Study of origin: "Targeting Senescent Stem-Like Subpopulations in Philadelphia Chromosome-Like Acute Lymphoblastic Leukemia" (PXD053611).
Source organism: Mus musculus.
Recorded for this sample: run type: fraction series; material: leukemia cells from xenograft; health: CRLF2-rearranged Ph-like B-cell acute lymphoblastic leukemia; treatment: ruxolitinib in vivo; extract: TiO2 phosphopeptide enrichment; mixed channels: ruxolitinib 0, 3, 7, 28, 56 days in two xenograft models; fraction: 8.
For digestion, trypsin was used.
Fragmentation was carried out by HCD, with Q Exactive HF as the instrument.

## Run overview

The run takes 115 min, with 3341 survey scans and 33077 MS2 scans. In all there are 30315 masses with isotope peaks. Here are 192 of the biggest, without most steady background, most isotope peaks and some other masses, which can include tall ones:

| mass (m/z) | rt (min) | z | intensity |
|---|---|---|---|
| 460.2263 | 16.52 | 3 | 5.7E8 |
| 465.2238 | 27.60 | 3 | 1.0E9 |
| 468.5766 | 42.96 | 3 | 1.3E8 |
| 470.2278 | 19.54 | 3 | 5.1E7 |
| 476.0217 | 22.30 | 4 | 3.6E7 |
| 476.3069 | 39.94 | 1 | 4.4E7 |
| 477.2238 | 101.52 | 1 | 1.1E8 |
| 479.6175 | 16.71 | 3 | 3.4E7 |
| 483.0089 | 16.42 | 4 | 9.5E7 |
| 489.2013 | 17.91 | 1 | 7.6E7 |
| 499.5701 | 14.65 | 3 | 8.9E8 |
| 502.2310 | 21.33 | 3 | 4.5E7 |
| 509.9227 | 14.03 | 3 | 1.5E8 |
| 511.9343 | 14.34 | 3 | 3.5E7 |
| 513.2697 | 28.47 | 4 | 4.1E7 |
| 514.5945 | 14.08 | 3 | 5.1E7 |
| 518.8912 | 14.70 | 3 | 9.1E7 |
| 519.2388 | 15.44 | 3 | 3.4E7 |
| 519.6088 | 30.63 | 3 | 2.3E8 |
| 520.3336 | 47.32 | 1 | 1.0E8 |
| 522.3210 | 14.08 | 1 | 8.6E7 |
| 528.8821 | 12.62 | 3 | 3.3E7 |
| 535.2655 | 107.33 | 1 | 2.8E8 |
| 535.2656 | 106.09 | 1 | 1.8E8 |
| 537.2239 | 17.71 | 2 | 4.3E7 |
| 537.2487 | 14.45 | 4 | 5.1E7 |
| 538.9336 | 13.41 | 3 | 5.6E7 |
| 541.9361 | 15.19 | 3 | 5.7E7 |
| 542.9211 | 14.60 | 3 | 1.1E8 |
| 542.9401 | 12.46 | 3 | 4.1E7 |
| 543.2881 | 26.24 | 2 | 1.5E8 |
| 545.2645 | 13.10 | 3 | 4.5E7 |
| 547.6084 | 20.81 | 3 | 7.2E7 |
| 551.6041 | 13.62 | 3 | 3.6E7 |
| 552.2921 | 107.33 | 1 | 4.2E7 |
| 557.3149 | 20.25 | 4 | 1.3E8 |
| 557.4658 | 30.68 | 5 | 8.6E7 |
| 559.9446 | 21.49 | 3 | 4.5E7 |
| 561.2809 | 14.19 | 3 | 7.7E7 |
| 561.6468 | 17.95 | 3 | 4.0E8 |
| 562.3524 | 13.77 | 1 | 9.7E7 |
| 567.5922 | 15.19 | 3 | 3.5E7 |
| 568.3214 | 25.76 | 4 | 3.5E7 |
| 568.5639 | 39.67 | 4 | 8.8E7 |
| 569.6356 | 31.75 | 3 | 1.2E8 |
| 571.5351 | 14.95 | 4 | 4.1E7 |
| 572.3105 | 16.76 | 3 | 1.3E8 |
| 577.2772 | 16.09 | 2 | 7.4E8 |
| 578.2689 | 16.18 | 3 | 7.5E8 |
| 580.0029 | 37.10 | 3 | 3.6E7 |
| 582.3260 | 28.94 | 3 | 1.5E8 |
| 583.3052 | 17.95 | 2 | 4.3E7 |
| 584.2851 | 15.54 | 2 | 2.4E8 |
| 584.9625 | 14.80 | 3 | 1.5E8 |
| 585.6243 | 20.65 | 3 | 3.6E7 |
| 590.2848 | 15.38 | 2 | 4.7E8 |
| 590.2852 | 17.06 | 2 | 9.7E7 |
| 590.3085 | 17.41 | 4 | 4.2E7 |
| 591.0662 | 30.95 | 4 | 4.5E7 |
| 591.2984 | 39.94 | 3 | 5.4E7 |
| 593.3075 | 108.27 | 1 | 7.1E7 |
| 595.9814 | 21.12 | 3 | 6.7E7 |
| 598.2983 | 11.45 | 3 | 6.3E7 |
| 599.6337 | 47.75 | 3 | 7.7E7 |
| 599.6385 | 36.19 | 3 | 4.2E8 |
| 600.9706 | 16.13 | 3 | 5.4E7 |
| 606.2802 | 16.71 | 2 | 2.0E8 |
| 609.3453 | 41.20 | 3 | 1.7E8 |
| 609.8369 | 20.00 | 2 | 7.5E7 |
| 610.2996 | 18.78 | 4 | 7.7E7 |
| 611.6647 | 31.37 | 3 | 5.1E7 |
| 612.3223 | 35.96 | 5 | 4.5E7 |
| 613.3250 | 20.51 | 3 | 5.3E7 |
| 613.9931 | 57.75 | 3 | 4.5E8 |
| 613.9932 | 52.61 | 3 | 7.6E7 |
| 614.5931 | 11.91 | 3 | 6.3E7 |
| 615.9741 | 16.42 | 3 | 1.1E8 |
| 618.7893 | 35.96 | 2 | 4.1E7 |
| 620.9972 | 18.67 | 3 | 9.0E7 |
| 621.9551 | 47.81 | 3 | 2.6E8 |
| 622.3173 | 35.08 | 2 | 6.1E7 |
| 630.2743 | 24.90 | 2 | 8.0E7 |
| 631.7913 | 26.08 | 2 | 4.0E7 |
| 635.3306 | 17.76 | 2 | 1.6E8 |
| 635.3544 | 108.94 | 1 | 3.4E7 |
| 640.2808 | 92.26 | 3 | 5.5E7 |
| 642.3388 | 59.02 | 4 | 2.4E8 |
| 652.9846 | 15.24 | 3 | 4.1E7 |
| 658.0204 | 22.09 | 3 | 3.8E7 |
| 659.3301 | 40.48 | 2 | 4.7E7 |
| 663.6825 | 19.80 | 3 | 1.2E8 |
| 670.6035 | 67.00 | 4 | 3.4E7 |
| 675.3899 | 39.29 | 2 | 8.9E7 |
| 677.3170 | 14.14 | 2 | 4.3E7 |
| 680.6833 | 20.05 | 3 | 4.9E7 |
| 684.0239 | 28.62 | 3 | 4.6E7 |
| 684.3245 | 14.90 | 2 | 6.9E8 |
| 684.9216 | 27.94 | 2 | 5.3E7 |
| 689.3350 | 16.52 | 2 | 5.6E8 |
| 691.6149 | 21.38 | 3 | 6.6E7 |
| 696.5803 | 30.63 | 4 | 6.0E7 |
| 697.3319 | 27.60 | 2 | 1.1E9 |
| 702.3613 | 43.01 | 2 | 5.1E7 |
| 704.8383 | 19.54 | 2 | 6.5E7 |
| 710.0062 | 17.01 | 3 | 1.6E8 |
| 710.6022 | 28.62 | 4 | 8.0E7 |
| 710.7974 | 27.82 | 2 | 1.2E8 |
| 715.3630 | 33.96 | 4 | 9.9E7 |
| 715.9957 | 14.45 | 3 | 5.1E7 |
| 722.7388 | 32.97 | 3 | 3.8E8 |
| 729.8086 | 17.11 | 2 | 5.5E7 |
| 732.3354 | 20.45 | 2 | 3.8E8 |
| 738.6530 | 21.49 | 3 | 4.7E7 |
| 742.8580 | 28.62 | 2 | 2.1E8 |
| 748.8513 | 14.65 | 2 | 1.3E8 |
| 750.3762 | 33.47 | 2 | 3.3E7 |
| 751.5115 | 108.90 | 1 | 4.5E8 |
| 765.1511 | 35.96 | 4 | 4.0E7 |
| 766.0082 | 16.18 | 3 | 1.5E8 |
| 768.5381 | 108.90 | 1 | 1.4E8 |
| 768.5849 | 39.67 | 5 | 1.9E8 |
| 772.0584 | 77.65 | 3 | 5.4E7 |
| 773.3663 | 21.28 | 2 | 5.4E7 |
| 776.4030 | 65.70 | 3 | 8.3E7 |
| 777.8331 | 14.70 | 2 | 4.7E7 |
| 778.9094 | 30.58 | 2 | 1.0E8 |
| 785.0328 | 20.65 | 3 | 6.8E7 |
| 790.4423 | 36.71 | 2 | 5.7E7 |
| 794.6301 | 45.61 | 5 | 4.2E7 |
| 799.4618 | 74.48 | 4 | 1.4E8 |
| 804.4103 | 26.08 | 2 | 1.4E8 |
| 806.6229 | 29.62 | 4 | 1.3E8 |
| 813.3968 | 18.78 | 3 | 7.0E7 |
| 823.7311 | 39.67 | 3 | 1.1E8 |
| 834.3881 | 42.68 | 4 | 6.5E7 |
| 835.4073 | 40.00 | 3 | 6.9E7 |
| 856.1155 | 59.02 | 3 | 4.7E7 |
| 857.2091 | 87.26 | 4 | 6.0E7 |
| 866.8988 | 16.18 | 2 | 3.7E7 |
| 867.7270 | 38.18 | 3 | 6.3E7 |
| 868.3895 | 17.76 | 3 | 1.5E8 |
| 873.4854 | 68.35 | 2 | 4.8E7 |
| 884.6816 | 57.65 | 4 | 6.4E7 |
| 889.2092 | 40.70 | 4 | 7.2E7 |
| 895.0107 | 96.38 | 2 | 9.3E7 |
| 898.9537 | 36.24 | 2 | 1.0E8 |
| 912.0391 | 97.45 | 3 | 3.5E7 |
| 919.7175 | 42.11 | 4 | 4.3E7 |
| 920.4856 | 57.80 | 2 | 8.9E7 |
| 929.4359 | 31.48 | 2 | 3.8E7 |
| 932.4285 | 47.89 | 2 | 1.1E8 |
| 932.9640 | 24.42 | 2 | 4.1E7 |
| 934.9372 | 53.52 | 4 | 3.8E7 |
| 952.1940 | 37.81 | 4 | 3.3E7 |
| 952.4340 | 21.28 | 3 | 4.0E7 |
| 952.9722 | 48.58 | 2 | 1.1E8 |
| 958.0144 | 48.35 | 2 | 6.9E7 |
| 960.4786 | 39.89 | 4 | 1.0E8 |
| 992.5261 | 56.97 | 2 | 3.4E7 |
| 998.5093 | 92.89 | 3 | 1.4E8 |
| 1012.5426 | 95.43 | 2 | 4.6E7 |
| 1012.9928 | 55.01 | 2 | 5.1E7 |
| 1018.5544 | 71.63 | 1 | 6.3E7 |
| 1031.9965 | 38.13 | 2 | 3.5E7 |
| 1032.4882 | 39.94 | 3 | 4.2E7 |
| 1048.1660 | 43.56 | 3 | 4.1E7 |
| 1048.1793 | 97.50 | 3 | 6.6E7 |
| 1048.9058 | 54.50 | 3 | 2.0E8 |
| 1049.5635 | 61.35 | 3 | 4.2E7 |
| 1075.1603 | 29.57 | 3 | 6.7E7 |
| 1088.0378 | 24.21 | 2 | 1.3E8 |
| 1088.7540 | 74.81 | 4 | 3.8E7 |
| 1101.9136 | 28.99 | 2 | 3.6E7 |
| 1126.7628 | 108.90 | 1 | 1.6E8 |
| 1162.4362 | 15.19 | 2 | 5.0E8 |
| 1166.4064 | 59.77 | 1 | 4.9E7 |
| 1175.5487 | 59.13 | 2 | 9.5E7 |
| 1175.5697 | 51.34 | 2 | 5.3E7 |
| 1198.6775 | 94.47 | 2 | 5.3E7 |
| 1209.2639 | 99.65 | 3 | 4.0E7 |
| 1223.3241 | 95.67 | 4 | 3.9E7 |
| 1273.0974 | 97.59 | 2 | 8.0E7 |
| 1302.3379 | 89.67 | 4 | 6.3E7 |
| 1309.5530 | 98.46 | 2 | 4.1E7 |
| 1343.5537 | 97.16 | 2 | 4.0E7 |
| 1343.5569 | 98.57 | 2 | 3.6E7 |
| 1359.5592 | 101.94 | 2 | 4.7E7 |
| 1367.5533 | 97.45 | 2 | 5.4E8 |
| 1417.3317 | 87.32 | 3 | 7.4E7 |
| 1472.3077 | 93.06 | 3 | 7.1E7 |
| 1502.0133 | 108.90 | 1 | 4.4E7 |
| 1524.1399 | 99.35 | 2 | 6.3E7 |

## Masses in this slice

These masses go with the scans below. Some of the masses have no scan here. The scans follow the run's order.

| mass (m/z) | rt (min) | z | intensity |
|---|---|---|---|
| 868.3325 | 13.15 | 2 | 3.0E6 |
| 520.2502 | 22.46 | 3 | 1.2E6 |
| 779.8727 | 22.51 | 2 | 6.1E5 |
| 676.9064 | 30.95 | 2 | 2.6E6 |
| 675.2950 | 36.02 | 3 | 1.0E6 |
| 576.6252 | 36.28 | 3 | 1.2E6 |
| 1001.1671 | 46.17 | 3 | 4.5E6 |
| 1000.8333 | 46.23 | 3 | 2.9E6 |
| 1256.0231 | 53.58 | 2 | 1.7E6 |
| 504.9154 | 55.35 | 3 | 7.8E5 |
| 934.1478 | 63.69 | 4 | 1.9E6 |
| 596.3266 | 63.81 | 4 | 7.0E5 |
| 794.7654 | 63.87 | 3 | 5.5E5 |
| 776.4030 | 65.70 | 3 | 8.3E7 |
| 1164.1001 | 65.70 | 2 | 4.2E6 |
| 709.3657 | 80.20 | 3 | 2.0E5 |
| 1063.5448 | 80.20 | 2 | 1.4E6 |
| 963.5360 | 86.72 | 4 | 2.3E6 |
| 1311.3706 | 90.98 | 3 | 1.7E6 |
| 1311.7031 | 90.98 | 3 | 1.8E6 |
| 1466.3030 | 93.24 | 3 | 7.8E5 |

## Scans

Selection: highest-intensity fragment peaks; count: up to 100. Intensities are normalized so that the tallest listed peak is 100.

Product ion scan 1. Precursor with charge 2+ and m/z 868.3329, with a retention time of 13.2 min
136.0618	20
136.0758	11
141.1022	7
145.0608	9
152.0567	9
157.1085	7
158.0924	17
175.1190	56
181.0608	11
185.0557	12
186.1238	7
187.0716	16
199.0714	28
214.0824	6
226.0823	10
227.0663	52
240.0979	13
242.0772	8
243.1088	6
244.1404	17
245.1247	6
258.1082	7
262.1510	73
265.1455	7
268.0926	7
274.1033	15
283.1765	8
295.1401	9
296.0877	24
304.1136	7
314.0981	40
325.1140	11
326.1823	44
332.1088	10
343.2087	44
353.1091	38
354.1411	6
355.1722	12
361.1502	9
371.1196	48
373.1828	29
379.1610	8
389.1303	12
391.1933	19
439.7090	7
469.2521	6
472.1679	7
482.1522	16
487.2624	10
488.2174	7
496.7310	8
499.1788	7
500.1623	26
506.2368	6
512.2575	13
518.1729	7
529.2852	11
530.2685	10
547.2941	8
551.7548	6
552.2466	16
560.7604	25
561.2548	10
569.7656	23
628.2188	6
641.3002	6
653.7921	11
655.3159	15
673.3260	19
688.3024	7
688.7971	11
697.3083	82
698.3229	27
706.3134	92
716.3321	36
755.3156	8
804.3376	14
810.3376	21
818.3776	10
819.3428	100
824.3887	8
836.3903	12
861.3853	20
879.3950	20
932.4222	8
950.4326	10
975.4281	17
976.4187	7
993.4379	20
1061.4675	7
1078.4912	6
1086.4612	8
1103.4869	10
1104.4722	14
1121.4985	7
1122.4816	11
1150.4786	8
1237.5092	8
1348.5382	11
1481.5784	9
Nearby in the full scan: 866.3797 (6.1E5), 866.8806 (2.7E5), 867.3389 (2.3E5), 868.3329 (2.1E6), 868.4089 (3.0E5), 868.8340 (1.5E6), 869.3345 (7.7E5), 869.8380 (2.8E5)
Putative peptide: (+42.01)-SDS(+79.97)GEQNYGERESR (0.65) or (+42.01)-S(+79.97)DSGEQNYGERESR (0.35)
These differ only in where the modification sits.
Assignments (best match): 175.1190 y1, 262.1510 y2, 391.1933 y3, 547.2941 y4, 569.7656 y9++, 157.1085 y1-H2O, 158.0924 y1-NH3, 244.1404 y2-H2O, 245.1247 y2-NH3, 373.1828 y3-H2O, 529.2852 y4-H2O, 530.2685 y4-NH3, 716.3321 y6-NH3, 879.3950 y7-NH3, 439.7090 y7-H2O++, 993.4379 y8-NH3, 496.7310 y8-H2O++, 1121.4985 y9-NH3, 560.7604 y9-H2O++, 561.2548 y9-NH3++, 653.7921 y11-H2O++, 697.3083 y12-H3PO4++, 227.0663 b2-H2O, 314.0981 b3-H3PO4, 371.1196 b4-H3PO4, 500.1623 b5-H3PO4, 628.2188 b6-H3PO4, 819.3428 precursor-H3PO4++, 187.0716 internal GE, 240.0979 internal EQ-H2O, 243.1088 internal QN, 258.1082 internal EQ, 506.2368 internal YGER, 136.0758 imm. Y

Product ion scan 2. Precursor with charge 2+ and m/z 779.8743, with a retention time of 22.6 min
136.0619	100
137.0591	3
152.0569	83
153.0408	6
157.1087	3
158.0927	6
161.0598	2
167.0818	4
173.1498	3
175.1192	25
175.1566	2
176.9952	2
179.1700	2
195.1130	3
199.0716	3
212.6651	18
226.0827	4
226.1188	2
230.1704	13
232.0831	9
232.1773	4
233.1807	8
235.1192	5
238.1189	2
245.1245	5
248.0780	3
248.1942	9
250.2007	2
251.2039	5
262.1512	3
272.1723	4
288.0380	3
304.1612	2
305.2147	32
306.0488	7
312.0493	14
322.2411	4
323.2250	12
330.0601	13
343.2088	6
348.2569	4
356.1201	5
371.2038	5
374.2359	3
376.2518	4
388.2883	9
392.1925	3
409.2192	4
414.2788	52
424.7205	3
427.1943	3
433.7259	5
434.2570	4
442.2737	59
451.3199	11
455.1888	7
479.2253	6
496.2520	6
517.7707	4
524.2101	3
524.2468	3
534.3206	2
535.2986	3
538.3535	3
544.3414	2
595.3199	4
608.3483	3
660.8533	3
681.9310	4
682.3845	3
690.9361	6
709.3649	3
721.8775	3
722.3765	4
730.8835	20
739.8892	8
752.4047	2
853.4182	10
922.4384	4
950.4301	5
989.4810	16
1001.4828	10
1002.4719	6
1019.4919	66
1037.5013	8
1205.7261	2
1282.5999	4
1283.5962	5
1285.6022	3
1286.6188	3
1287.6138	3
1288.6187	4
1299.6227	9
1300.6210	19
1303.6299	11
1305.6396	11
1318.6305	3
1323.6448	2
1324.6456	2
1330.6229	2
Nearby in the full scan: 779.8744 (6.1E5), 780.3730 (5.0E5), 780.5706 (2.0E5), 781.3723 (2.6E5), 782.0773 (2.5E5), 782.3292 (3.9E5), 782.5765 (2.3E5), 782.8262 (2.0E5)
Putative peptide: (+304.21)-HPS(+79.97)GSNVSFSR (0.98)
Assignments: 175.1192 y1, 262.1512 y2, 409.2192 y3, 496.2520 y4, 595.3199 y5, 709.3649 y6, 853.4182 y8, 442.2737 b1, 157.1087 y1-H2O, 158.0927 y1-NH3, 245.1245 y2-NH3, 392.1925 y3-NH3, 479.2253 y4-NH3, 922.4384 y9-H3PO4, 1019.4919 y10-H3PO4, 608.3483 b3-H3PO4, 752.4047 b5-H3PO4, 433.7259 b6-H3PO4++, 414.2788 a1, 730.8835 precursor-H3PO4++, 305.2147 cleaved tag

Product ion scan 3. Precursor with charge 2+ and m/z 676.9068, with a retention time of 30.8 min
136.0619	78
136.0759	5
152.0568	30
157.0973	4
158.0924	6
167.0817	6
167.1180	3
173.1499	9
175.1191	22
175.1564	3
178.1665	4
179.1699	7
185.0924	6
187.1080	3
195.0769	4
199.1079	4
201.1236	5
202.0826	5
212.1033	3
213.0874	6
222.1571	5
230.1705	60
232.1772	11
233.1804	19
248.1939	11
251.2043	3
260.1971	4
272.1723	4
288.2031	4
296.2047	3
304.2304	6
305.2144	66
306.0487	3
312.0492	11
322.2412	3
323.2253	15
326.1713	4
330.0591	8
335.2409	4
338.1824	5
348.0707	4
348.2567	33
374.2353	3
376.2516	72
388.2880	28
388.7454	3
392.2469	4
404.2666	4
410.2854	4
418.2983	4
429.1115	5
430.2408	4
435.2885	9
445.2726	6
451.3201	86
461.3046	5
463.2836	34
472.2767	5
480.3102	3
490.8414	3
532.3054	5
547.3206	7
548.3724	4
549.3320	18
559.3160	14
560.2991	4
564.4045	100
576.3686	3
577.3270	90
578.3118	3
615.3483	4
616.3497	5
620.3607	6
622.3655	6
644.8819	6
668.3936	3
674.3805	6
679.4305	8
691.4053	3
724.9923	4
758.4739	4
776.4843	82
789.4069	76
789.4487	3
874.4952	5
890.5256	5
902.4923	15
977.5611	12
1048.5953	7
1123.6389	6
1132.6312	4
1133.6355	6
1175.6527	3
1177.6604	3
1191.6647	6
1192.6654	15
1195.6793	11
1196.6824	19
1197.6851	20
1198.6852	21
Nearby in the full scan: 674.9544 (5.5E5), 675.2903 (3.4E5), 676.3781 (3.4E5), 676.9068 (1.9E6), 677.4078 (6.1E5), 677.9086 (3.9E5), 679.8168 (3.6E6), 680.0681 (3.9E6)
Putative peptide: (+304.21)-ASNPDLK(+304.21) (0.99)
Assignments: 451.3201 y1, 564.4045 y2, 679.4305 y3, 776.4843 y4, 388.7454 y4++, 890.5256 y5, 977.5611 y6, 376.2516 b1, 463.2836 b2, 577.3270 b3, 674.3805 b4, 789.4069 b5, 902.4923 b6, 758.4739 y4-H2O, 445.2726 b2-H2O, 559.3160 b3-H2O, 560.2991 b3-NH3, 348.2567 a1, 435.2885 a2, 549.3320 a3, 874.4952 a6, 668.3936 precursor-NH3++, 185.0924 internal PD-CO, 202.0826 internal SN, 212.1033 internal NP, 213.0874 internal PD, 326.1713 internal PDL, 305.2144 cleaved tag

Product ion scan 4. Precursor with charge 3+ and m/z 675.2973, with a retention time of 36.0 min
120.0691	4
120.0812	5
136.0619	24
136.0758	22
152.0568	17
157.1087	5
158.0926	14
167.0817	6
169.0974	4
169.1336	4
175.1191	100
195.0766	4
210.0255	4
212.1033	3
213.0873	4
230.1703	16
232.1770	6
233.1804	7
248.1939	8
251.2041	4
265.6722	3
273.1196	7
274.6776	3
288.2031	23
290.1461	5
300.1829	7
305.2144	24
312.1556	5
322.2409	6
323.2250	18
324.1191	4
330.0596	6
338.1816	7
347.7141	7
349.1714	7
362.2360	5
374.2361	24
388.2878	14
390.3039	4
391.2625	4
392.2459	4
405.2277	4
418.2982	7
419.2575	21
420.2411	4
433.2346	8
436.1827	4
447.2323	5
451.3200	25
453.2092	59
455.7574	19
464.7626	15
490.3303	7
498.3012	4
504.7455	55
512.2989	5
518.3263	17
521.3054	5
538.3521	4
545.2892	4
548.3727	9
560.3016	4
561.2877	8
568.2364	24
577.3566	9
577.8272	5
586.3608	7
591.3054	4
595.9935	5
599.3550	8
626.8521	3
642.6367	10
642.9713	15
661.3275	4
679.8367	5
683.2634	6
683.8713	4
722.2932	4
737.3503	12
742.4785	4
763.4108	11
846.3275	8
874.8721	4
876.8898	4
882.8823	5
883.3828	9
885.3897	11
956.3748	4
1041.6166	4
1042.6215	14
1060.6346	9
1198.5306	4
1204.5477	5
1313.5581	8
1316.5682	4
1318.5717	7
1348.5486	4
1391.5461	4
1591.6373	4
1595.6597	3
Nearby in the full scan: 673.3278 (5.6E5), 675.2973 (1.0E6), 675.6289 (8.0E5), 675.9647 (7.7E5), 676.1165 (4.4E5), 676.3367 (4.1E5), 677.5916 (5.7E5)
Putative peptide: (+304.21)-NVYS(+79.97)SSRYDDYDR (0.40) or (+304.21)-NVYSS(+79.97)SRYDDYDR (0.35) or (+304.21)-NVYSSS(+79.97)RYDDYDR (0.25)
These differ only in where the modification sits.
Assignments (best match): 175.1191 y1, 290.1461 y2, 453.2092 y3, 568.2364 y4, 683.2634 y5, 846.3275 y6, 419.2575 b1, 518.3263 b2, 157.1087 y1-H2O, 158.0926 y1-NH3, 273.1196 y2-NH3, 436.1827 y3-NH3, 679.8367 b9-H3PO4++, 737.3503 b10-H3PO4++, 391.2625 a1, 490.3303 a2, 642.6367 precursor-H3PO4+++, 136.0758 imm. Y, 305.2144 cleaved tag, 642.9713 precursor-H3PO4+++ iso1

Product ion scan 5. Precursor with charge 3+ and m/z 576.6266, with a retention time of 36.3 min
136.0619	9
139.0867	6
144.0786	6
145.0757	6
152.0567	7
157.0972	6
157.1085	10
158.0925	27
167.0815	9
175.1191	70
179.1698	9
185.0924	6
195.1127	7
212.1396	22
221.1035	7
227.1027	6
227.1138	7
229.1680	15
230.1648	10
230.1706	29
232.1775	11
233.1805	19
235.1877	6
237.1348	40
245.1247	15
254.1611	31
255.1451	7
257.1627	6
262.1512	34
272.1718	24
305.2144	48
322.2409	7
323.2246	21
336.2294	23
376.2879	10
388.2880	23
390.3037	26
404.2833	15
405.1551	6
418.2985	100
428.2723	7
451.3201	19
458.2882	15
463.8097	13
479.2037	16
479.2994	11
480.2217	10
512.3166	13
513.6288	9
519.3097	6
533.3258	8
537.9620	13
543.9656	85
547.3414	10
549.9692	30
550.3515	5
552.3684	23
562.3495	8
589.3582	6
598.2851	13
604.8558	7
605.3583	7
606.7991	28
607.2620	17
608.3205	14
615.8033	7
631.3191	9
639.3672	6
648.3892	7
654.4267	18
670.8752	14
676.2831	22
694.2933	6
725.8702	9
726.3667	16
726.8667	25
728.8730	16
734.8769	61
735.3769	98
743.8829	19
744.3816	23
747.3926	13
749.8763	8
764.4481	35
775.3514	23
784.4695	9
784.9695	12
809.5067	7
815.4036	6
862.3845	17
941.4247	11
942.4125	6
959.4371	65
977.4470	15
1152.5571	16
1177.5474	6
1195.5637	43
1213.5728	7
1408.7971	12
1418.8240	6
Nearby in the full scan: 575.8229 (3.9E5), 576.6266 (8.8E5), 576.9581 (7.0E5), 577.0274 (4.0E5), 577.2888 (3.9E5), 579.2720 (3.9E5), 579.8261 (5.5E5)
Putative peptide: (+304.21)-IPRPSVS(+79.97)QGC(+57.02)SR (0.99)
Assignments: 175.1191 y1, 262.1512 y2, 479.2037 y4, 607.2620 y5, 418.2985 b1, 336.2294 b3++, 428.2723 b5++, 157.1085 y1-H2O, 158.0925 y1-NH3, 245.1247 y2-NH3, 405.1551 y3-NH3, 676.2831 y6-H3PO4, 775.3514 y7-H3PO4, 862.3845 y8-H3PO4, 959.4371 y9-H3PO4, 480.2217 y9-H3PO4++, 606.7991 y11-H3PO4++, 654.4267 b3-NH3, 512.3166 b7-H3PO4++, 604.8558 b9-H3PO4++, 390.3037 a1, 543.9656 precursor-H3PO4+++, 305.2144 cleaved tag, 605.3583 b9-H3PO4++ iso1

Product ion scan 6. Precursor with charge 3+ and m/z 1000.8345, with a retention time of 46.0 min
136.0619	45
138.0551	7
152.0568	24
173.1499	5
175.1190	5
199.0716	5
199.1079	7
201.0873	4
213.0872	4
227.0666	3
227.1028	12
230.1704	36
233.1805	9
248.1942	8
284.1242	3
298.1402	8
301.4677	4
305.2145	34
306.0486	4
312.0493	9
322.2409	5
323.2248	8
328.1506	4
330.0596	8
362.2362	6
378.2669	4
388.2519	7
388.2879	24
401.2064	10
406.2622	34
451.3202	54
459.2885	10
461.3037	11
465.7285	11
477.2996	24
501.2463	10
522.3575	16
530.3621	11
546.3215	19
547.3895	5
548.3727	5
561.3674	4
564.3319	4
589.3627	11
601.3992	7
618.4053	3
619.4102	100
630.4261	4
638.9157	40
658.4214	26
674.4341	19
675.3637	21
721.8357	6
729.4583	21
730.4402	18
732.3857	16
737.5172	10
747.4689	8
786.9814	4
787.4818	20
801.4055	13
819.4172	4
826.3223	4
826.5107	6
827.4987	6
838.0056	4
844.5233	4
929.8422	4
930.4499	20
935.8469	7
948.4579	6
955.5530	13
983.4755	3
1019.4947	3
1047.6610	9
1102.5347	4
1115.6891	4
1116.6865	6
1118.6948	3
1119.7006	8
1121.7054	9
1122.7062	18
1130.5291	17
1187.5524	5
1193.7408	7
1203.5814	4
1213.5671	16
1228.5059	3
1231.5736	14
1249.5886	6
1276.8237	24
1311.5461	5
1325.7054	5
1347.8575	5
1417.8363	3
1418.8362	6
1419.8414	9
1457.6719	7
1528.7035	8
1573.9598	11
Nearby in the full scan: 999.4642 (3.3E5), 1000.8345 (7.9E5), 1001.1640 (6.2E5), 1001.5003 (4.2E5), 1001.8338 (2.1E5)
Putative peptide: (+304.21)-TAS(+79.97)EGSEAET(+79.97)PEAPK(+304.21)QPAK(+304.21) (0.80) or (+304.21)-TASEGS(+79.97)EAET(+79.97)PEAPK(+304.21)QPAK(+304.21) (0.15)
These differ only in where the modification sits.
Assignments (best match): 451.3202 y1, 522.3575 y2, 619.4102 y3, 747.4689 y4, 1276.8237 y6, 638.9157 y6++, 1347.8575 y7, 674.4341 y7++, 1573.9598 y9, 787.4818 y9++, 406.2622 b1, 477.2996 b2, 601.3992 y3-H2O, 729.4583 y4-H2O, 730.4402 y4-NH3, 459.2885 b2-H2O, 546.3215 b3-H3PO4, 675.3637 b4-H3PO4, 732.3857 b5-H3PO4, 819.4172 b6-H3PO4, 948.4579 b7-H3PO4, 1019.4947 b8-H3PO4, 1228.5059 b9-H2O, 378.2669 a1, 199.1079 internal PE-CO, 201.0873 internal EA, 227.1028 internal PE, 298.1402 internal PEA, 530.3621 internal PK(+304.21), 561.3674 internal K(+304.21)Q, 658.4214 internal PK(+304.21)Q, 826.5107 internal PK(+304.21)QPA, 827.4987 internal PEAPK(+304.21), 955.5530 internal PEAPK(+304.21)Q, 305.2145 cleaved tag

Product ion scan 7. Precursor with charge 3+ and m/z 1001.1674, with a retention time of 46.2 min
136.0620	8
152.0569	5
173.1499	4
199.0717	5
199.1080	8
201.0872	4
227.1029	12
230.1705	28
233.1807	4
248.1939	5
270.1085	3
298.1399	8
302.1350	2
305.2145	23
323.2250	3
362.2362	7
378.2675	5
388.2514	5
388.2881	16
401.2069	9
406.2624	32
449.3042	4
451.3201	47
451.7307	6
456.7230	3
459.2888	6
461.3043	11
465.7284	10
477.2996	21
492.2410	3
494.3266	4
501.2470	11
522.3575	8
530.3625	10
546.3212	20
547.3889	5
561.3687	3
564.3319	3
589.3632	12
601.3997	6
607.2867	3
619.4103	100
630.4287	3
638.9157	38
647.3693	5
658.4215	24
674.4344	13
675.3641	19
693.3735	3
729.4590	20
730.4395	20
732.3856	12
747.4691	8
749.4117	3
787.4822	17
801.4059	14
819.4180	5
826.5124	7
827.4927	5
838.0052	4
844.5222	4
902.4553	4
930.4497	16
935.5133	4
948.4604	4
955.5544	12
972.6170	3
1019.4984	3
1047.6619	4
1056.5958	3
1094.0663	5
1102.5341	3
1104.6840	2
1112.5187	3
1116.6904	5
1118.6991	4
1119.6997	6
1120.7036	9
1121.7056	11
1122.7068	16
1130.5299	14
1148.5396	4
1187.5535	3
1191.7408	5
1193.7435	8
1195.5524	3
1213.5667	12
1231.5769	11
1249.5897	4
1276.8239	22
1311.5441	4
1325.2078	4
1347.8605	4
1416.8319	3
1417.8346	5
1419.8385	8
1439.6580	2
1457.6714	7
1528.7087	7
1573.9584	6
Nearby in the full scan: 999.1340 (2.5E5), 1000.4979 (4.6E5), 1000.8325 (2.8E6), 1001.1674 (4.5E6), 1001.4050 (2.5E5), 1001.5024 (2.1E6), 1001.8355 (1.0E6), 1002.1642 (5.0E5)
Putative peptide: (+304.21)-TASEGS(+79.97)EAET(+79.97)PEAPK(+304.21)QPAK(+304.21) via the M+1 peak (0.70) or (+304.21)-TAS(+79.97)EGSEAET(+79.97)PEAPK(+304.21)QPAK(+304.21) via the M+1 peak (0.25)
These differ only in where the modification sits.
Assignments (best match): 451.3201 y1, 522.3575 y2, 619.4103 y3, 747.4691 y4, 1276.8239 y6, 638.9157 y6++, 1347.8605 y7, 674.4344 y7++, 1573.9584 y9, 787.4822 y9++, 406.2624 b1, 477.2996 b2, 564.3319 b3, 693.3735 b4, 601.3997 y3-H2O, 729.4590 y4-H2O, 730.4395 y4-NH3, 459.2888 b2-H2O, 546.3212 b3-H2O, 675.3641 b4-H2O, 732.3856 b5-H2O, 819.4180 b6-H3PO4, 948.4604 b7-H3PO4, 1019.4984 b8-H3PO4, 1148.5396 b9-H3PO4, 378.2675 a1, 449.3042 a2, 199.1080 internal PE-CO, 201.0872 internal EA, 227.1029 internal PE, 298.1399 internal PEA, 530.3625 internal PK(+304.21), 561.3687 internal K(+304.21)Q, 658.4215 internal PK(+304.21)Q, 826.5124 internal PK(+304.21)QPA, 827.4927 internal PEAPK(+304.21), 955.5544 internal PEAPK(+304.21)Q, 305.2145 cleaved tag

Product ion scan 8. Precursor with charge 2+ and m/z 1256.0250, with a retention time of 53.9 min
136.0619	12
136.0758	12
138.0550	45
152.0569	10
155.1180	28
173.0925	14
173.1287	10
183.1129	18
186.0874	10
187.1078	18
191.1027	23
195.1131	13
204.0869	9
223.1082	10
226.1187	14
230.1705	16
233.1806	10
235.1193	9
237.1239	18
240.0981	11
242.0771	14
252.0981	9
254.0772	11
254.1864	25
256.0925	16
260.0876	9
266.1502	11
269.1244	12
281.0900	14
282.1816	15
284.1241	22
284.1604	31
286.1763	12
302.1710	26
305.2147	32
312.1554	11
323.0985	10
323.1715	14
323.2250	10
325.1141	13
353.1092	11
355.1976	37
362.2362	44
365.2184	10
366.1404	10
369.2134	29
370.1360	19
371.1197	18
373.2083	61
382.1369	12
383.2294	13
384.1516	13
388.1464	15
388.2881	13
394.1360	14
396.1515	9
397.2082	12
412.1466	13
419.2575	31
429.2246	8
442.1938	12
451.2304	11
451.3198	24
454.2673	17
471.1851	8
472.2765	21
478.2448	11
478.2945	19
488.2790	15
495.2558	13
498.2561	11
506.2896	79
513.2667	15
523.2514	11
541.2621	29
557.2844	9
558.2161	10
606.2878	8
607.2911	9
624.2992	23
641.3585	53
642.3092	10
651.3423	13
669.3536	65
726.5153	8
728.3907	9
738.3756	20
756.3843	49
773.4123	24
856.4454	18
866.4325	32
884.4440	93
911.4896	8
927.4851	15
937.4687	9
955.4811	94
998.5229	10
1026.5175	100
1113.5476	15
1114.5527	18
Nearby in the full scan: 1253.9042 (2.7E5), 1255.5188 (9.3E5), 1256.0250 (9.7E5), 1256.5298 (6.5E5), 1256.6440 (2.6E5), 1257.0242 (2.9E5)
Putative peptide: unidentified

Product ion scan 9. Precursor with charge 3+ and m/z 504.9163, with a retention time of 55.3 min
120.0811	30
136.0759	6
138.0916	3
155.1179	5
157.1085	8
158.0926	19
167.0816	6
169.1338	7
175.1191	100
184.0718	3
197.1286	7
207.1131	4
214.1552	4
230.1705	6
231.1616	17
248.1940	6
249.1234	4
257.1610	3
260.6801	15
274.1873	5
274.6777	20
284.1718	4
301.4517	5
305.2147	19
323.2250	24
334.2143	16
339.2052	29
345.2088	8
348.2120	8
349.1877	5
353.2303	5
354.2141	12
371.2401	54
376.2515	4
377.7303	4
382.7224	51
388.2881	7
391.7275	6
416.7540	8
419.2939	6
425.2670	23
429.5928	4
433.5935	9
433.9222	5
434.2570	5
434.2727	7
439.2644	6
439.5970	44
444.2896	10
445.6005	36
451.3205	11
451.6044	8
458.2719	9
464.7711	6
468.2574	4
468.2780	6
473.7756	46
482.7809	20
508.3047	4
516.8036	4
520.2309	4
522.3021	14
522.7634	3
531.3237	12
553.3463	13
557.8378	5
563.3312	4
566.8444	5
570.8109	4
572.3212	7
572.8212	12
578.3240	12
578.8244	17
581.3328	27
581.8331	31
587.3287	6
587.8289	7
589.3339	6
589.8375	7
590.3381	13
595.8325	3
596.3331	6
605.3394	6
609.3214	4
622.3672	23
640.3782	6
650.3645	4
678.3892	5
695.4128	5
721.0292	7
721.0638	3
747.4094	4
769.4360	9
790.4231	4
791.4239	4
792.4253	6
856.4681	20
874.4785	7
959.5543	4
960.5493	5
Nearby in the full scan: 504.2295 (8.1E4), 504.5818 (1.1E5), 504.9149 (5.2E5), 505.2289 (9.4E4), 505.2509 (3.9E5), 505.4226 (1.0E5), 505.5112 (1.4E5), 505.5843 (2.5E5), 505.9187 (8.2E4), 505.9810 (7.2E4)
Putative peptide: (+304.21)-RSFS(+79.97)IS(+79.97)PVR (0.98)
Assignments: 175.1191 y1, 274.1873 y2, 371.2401 y3, 231.1616 b1++, 274.6777 b2++, 695.4128 b3, 348.2120 b3++, 157.1085 y1-H2O, 158.0926 y1-NH3, 257.1610 y2-NH3, 353.2303 y3-H2O, 354.2141 y3-NH3, 520.2309 y4-H2O, 553.3463 y5-H3PO4, 531.3237 b2-NH3, 678.3892 b3-NH3, 339.2052 b3-H2O++, 382.7224 b4-H3PO4++, 439.2644 b5-H3PO4++, 522.7634 b6-H3PO4++, 120.0811 imm. F, 305.2147 cleaved tag

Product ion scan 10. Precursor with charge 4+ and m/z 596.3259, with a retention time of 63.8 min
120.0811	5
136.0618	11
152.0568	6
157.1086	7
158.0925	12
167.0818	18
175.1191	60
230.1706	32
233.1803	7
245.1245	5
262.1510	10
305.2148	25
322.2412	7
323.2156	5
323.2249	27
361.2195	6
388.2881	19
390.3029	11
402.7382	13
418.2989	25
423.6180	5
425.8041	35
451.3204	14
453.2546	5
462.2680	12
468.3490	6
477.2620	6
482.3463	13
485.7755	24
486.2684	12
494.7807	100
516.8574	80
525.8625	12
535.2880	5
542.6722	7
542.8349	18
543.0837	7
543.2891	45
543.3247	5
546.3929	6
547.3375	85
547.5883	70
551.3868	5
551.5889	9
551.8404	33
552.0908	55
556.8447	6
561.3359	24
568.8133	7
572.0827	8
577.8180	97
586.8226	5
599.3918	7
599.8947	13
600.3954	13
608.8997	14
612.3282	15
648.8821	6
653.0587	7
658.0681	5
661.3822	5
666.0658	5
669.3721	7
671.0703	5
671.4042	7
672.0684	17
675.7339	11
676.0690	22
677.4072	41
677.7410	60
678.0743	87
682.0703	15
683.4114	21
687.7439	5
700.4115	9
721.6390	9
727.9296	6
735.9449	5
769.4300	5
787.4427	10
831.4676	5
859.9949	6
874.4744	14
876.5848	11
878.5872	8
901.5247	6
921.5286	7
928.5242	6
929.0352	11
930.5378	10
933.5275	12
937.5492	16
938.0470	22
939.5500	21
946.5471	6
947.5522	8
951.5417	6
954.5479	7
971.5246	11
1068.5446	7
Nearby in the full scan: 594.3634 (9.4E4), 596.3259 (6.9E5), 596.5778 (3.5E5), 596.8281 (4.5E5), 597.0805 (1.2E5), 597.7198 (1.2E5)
Putative peptide: (+304.21)-LK(+304.21)LS(+79.97)PS(+79.97)PSSRVTVSR (0.99)
Assignments: 175.1191 y1, 262.1510 y2, 361.2195 y3, 462.2680 y4, 561.3359 y5, 402.7382 y7++, 494.7807 y9++, 418.2989 b1, 425.8041 b2++, 482.3463 b3++, 157.1086 y1-H2O, 158.0925 y1-NH3, 245.1245 y2-NH3, 543.3247 y5-H2O, 700.4115 y6-NH3, 787.4427 y7-NH3, 874.4744 y8-NH3, 971.5246 y9-NH3, 485.7755 y9-H2O++, 486.2684 y9-NH3++, 577.8180 y11-H3PO4++, 516.8574 b4-H3PO4++, 556.8447 b4-H2O++, 648.8821 b6-H3PO4++, 390.3029 a1, 305.2148 cleaved tag

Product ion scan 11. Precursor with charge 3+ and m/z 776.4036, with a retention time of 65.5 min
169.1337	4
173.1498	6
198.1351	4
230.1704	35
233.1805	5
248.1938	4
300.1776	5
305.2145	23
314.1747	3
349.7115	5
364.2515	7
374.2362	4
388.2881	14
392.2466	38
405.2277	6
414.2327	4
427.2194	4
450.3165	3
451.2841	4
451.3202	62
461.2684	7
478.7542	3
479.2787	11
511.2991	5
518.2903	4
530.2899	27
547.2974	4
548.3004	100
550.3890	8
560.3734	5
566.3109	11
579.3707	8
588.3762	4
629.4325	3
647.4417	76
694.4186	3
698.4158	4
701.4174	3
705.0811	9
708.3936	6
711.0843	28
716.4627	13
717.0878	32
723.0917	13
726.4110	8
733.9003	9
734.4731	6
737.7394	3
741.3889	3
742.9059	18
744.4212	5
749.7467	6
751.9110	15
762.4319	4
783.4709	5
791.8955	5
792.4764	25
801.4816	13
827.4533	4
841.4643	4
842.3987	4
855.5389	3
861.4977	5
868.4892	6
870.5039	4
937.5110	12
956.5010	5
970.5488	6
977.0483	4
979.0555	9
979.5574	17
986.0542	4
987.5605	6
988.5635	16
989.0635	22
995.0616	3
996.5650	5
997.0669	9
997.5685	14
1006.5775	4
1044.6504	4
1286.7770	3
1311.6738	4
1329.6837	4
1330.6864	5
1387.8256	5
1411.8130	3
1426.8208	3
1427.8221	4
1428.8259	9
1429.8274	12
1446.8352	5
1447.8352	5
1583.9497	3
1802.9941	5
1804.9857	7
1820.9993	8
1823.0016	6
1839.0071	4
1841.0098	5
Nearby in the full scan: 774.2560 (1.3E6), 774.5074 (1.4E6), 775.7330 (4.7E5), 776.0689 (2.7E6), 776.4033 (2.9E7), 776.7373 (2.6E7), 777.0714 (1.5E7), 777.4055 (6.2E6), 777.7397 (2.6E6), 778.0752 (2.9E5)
Putative peptide: (+304.21)-SSS(+79.97)PVTELTARS(+79.97)PVK(+304.21) (0.90) or (+304.21)-SSS(+79.97)PVTELT(+79.97)ARSPVK(+304.21) (0.05)
These differ only in where the modification sits.
Assignments (best match): 451.3202 y1, 550.3890 y2, 647.4417 y3, 970.5488 y5, 841.4643 y12++, 392.2466 b1, 479.2787 b2, 842.3987 b5, 629.4325 y3-H2O, 716.4627 y4-H3PO4, 1044.6504 y7-H3PO4, 579.3707 y8-H3PO4++, 1286.7770 y9-H3PO4, 1387.8256 y10-H3PO4, 694.4186 y10-H3PO4++, 1583.9497 y12-H3PO4, 792.4764 y12-H3PO4++, 461.2684 b2-H2O, 548.3004 b3-H3PO4, 744.4212 b5-H3PO4, 708.3936 b11-H3PO4++, 791.8955 b12-H3PO4++, 364.2515 a1, 451.2841 a2, 427.2194 internal PVTE, 305.2145 cleaved tag

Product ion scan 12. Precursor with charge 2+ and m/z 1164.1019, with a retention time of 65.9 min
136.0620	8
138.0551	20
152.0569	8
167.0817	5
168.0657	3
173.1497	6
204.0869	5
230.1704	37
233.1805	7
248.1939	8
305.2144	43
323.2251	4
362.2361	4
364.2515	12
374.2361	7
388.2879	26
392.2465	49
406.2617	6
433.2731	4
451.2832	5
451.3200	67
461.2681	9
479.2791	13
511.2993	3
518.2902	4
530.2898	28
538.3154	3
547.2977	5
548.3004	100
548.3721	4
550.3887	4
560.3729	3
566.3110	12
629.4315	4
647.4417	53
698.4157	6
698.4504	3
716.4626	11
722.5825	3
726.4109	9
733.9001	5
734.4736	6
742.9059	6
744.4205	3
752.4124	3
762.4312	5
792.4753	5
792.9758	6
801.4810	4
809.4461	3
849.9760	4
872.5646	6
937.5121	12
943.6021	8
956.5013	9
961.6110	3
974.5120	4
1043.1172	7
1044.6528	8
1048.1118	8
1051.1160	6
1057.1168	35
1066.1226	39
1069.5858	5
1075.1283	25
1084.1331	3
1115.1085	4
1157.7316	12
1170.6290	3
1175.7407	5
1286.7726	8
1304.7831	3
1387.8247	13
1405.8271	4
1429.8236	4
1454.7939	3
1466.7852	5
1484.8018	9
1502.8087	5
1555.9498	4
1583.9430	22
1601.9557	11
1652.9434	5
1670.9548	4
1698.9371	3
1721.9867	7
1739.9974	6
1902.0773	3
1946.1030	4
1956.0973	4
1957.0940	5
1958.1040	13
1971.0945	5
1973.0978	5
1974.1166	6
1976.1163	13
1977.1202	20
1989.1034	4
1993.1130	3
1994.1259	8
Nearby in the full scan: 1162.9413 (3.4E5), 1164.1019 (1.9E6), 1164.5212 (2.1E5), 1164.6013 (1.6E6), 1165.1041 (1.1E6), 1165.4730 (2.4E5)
Same neutral mass as scan 11, at another charge and at about the same time. Shared peaks include that scan's b1, b2, y1, y2 and y3.
Putative peptide: (+304.21)-SSS(+79.97)PVTELTARS(+79.97)PVK(+304.21) (0.90) or (+304.21)-SSS(+79.97)PVTELT(+79.97)ARSPVK(+304.21) (0.05)
These differ only in where the modification sits.
Assignments (best match): 451.3200 y1, 550.3887 y2, 647.4417 y3, 392.2465 b1, 479.2791 b2, 629.4315 y3-H2O, 716.4626 y4-H3PO4, 872.5646 y5-H3PO4, 943.6021 y6-H3PO4, 1044.6528 y7-H3PO4, 1157.7316 y8-H3PO4, 1286.7726 y9-H3PO4, 1387.8247 y10-H3PO4, 1583.9430 y12-H3PO4, 792.4753 y12-H3PO4++, 461.2681 b2-H2O, 548.3004 b3-H3PO4, 744.4205 b5-H3PO4, 974.5120 b7-H3PO4, 364.2515 a1, 451.2832 a2, 1115.1085 precursor-H3PO4++, 305.2144 cleaved tag, 792.9758 y12-H3PO4++ iso1

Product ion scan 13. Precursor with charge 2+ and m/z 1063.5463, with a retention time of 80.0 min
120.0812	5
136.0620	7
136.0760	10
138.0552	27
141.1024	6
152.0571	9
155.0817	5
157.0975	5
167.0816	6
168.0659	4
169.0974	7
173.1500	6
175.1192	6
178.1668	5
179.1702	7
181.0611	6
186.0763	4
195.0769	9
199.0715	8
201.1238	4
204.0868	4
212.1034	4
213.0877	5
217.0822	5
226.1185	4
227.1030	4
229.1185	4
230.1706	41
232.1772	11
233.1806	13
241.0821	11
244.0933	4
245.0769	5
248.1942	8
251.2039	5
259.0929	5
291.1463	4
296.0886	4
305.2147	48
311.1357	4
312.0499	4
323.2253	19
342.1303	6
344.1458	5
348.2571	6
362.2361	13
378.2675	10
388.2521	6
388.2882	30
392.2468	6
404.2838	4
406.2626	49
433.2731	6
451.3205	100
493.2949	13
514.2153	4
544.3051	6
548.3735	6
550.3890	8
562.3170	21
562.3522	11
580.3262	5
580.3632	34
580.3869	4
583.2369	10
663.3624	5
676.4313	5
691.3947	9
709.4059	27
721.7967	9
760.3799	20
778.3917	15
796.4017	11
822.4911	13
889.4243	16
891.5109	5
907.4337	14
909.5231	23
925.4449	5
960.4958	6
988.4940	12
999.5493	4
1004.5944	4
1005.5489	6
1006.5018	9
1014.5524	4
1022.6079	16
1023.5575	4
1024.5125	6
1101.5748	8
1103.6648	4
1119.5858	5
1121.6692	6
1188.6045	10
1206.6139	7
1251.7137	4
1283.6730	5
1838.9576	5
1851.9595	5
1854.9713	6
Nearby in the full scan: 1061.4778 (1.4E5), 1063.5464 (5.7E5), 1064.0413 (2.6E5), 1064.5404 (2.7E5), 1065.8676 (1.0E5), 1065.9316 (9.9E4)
Putative peptide: (+304.21)-TSST(+79.97)DEVLSLEEK(+304.21) (0.90) or (+304.21)-TSS(+79.97)TDEVLSLEEK(+304.21) (0.10)
These differ only in where the modification sits.
Assignments (best match): 451.3205 y1, 580.3632 y2, 709.4059 y3, 822.4911 y4, 909.5231 y5, 1022.6079 y6, 1121.6692 y7, 406.2626 b1, 493.2949 b2, 580.3262 b3, 562.3522 y2-H2O, 691.3947 y3-H2O, 891.5109 y5-H2O, 1004.5944 y6-H2O, 1103.6648 y7-H2O, 562.3170 b3-H2O, 663.3624 b4-H3PO4, 778.3917 b5-H3PO4, 907.4337 b6-H3PO4, 1006.5018 b7-H3PO4, 1119.5858 b8-H3PO4, 1206.6139 b9-H3PO4, 378.2675 a1, 1014.5524 precursor-H3PO4++, 344.1458 internal DEV, 305.2147 cleaved tag

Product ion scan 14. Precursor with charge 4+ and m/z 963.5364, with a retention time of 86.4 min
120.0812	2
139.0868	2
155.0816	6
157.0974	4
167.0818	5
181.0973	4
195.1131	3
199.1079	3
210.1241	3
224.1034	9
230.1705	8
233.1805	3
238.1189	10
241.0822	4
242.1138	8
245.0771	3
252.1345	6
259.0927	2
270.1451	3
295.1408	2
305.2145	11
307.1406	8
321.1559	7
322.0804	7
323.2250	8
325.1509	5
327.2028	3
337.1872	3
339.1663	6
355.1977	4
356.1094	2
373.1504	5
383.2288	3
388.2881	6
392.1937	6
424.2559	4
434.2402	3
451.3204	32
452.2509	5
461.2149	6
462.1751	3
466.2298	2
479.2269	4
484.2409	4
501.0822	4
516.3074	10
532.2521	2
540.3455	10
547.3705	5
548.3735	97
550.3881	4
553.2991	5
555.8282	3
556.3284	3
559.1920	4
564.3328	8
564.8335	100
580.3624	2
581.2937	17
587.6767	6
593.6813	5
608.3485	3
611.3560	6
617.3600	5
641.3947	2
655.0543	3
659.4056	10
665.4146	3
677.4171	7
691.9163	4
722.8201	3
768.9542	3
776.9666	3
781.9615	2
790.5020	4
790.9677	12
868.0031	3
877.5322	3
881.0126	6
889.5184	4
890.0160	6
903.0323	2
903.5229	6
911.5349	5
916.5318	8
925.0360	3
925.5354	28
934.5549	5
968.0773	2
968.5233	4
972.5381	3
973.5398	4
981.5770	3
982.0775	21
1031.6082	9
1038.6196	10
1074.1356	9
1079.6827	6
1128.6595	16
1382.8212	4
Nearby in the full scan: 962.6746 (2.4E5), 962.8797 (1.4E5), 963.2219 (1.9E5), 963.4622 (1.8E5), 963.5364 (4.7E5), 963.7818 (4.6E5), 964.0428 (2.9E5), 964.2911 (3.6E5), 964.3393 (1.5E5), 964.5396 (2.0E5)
Putative peptide: (+304.21)-RK(+304.21)ADTTTPTPTAILAPGS(+79.97)PASPPGSLEPK(+304.21) (0.65) or (+304.21)-RK(+304.21)ADTTTPTPTAILAPGSPAS(+79.97)PPGSLEPK(+304.21) (0.30)
These differ only in where the modification sits.
Assignments (best match): 451.3204 y1, 548.3735 y2, 677.4171 y3, 790.5020 y4, 877.5322 y5, 934.5549 y6, 1031.6082 y7, 516.3074 y7++, 1128.6595 y8, 564.8335 y8++, 608.3485 y9++, 1079.6827 b4, 540.3455 b4++, 641.3947 b6++, 1382.8212 b7, 691.9163 b7++, 790.9677 b9++, 890.0160 b11++, 593.6813 b11+++, 925.5354 b12++, 617.3600 b12+++, 982.0775 b13++, 655.0543 b13+++, 1038.6196 b14++, 1074.1356 b15++, 659.4056 y3-H2O, 555.8282 y8-H2O++, 781.9615 b9-H2O++, 881.0126 b11-H2O++, 155.0816 internal PG, 181.0973 internal TP-H2O, 195.1131 internal PP, 199.1079 internal TP, 224.1034 internal PGS-H2O, 242.1138 internal PGS, 252.1345 internal PPG, 270.1451 internal PTA, 322.0804 internal PGS(+79.97), 339.1663 internal SPPG, 355.1977 internal PGSL, 383.2288 internal PTAI, 452.2509 internal PPGSL, 484.2409 internal PGSLE, 581.2937 internal PPGSLE, 305.2145 cleaved tag, 556.3284 y8-H2O++ iso1

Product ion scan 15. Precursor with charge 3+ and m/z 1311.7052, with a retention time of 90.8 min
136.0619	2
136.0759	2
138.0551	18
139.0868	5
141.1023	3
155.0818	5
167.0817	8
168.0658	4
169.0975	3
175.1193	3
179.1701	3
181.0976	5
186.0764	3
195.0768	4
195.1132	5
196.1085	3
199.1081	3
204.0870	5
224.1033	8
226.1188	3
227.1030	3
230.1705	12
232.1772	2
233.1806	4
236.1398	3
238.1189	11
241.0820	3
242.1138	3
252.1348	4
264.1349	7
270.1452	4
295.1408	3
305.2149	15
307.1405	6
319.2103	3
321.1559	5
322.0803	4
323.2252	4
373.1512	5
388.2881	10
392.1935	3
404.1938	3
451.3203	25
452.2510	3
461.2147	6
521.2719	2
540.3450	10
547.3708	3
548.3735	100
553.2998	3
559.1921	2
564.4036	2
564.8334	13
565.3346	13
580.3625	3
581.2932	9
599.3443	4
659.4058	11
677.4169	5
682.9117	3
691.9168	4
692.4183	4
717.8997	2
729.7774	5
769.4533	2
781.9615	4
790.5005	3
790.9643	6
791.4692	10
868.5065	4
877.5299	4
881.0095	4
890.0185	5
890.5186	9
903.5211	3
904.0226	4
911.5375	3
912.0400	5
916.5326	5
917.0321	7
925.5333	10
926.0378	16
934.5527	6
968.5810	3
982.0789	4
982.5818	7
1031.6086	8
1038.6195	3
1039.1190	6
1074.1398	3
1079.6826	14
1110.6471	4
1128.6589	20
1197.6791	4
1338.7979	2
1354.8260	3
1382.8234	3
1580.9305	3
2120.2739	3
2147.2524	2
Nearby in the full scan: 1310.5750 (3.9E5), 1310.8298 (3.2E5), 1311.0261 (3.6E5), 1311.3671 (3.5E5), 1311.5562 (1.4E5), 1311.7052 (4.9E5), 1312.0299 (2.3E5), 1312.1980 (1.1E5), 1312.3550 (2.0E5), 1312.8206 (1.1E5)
Putative peptide: (+304.21)-RK(+304.21)ADTTTPTPTAILAPGS(+79.97)PAS(+79.97)PPGSLEPK(+304.21) via the M+2 peak (0.99)
Assignments: 451.3203 y1, 548.3735 y2, 677.4169 y3, 790.5005 y4, 877.5299 y5, 934.5527 y6, 1031.6086 y7, 1128.6589 y8, 564.8334 y8++, 1079.6826 b4, 540.3450 b4++, 1382.8234 b7, 691.9168 b7++, 1580.9305 b9, 790.9643 b9++, 890.0185 b11++, 925.5333 b12++, 982.0789 b13++, 1038.6195 b14++, 2147.2524 b15, 1074.1398 b15++, 659.4058 y3-H2O, 1110.6471 y8-H2O, 1197.6791 y9-H3PO4, 599.3443 y9-H3PO4++, 682.9117 b7-H2O++, 781.9615 b9-H2O++, 881.0095 b11-H2O++, 1354.8260 a7, 141.1023 internal AP-CO, 155.0818 internal PG, 169.0975 internal AP, 181.0976 internal TP-H2O, 195.1132 internal PP, 199.1081 internal TP, 224.1033 internal PGS-H2O, 226.1188 internal APG, 227.1030 internal EP, 242.1138 internal PGS, 252.1348 internal PPG, 270.1452 internal PTA, 322.0803 internal PGS(+79.97), 452.2510 internal PPGSL, 581.2932 internal PPGSLE, 305.2149 cleaved tag, 565.3346 y8++ iso1, 692.4183 b7++ iso1, 791.4692 b9++ iso1, 890.5186 b11++ iso1, 926.0378 b12++ iso1, 982.5818 b13++ iso1, 1039.1190 b14++ iso1

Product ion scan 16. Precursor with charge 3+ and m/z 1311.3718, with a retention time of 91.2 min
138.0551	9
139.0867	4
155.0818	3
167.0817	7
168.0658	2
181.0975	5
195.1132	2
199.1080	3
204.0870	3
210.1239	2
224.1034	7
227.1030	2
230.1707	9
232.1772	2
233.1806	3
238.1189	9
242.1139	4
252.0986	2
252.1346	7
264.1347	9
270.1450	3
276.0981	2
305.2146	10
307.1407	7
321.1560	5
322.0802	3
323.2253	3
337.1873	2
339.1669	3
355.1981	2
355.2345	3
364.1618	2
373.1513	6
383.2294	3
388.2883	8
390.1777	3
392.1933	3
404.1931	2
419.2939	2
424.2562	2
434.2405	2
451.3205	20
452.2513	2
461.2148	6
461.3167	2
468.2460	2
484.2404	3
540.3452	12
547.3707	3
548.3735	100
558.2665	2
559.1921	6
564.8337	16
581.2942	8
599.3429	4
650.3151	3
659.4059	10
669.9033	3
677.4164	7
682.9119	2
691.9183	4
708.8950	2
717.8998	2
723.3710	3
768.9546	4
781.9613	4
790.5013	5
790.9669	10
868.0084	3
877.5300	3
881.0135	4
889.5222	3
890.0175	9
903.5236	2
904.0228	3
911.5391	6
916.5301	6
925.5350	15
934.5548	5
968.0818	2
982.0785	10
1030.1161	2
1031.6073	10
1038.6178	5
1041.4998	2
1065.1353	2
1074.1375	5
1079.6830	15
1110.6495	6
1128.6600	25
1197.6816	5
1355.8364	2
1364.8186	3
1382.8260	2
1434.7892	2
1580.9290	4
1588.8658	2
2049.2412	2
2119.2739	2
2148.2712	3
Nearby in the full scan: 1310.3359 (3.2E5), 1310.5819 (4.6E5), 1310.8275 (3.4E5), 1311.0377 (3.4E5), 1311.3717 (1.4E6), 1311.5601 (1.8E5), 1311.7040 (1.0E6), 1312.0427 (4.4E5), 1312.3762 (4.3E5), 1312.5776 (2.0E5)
Putative peptide: (+304.21)-RK(+304.21)ADTTTPTPTAILAPGS(+79.97)PAS(+79.97)PPGSLEPK(+304.21) via the M+1 peak (0.99)
Assignments: 451.3205 y1, 548.3735 y2, 677.4164 y3, 790.5013 y4, 877.5300 y5, 934.5548 y6, 1031.6073 y7, 1128.6600 y8, 564.8337 y8++, 461.3167 b1, 1079.6830 b4, 540.3452 b4++, 1382.8260 b7, 691.9183 b7++, 1580.9290 b9, 790.9669 b9++, 890.0175 b11++, 925.5350 b12++, 982.0785 b13++, 1038.6178 b14++, 1074.1375 b15++, 659.4059 y3-H2O, 1110.6495 y8-H2O, 1197.6816 y9-H3PO4, 599.3429 y9-H3PO4++, 723.3710 y11-H2O++, 1364.8186 b7-H2O, 682.9119 b7-H2O++, 781.9613 b9-H2O++, 881.0135 b11-H2O++, 1030.1161 b14-NH3++, 1065.1353 b15-H2O++, 155.0818 internal PG, 181.0975 internal TP-H2O, 195.1132 internal PP, 199.1080 internal TP, 224.1034 internal PGS-H2O, 227.1030 internal EP, 242.1139 internal PGS, 252.1346 internal PPG, 270.1450 internal PTA, 322.0802 internal PGS(+79.97), 339.1669 internal PPGS, 355.1981 internal PGSL, 383.2294 internal PTAI, 452.2513 internal PPGSL, 468.2460 internal PTPTA, 484.2404 internal PGSLE, 581.2942 internal PPGSLE, 305.2146 cleaved tag

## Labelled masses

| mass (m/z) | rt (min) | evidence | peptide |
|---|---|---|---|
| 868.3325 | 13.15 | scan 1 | (+42.01)-SDS(+79.97)GEQNYGERESR (site uncertain) |
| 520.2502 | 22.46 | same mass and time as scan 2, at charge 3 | (+304.21)-HPS(+79.97)GSNVSFSR |
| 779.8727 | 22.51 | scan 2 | (+304.21)-HPS(+79.97)GSNVSFSR |
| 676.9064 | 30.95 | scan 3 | (+304.21)-ASNPDLK(+304.21) |
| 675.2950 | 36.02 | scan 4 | (+304.21)-NVYS(+79.97)SSRYDDYDR (site uncertain) |
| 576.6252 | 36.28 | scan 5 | (+304.21)-IPRPSVS(+79.97)QGC(+57.02)SR |
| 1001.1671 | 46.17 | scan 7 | (+304.21)-TASEGS(+79.97)EAET(+79.97)PEAPK(+304.21)QPAK(+304.21) via the M+1 peak (site uncertain) |
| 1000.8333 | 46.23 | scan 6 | (+304.21)-TAS(+79.97)EGSEAET(+79.97)PEAPK(+304.21)QPAK(+304.21) (site uncertain) |
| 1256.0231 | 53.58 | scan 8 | unknown |
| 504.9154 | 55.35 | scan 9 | (+304.21)-RSFS(+79.97)IS(+79.97)PVR |
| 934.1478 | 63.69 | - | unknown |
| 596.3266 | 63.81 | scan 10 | (+304.21)-LK(+304.21)LS(+79.97)PS(+79.97)PSSRVTVSR |
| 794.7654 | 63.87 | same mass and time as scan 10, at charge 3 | (+304.21)-LK(+304.21)LS(+79.97)PS(+79.97)PSSRVTVSR |
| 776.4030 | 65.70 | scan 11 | (+304.21)-SSS(+79.97)PVTELTARS(+79.97)PVK(+304.21) (site uncertain) |
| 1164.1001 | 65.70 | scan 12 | (+304.21)-SSS(+79.97)PVTELTARS(+79.97)PVK(+304.21) (site uncertain) |
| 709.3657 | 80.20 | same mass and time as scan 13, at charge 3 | (+304.21)-TSST(+79.97)DEVLSLEEK(+304.21) (site uncertain) |
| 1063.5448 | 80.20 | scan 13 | (+304.21)-TSST(+79.97)DEVLSLEEK(+304.21) (site uncertain) |
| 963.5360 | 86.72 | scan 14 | (+304.21)-RK(+304.21)ADTTTPTPTAILAPGS(+79.97)PASPPGSLEPK(+304.21) (site uncertain) |
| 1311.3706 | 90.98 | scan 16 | (+304.21)-RK(+304.21)ADTTTPTPTAILAPGS(+79.97)PAS(+79.97)PPGSLEPK(+304.21) via the M+1 peak |
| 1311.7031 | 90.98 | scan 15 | (+304.21)-RK(+304.21)ADTTTPTPTAILAPGS(+79.97)PAS(+79.97)PPGSLEPK(+304.21) via the M+2 peak |
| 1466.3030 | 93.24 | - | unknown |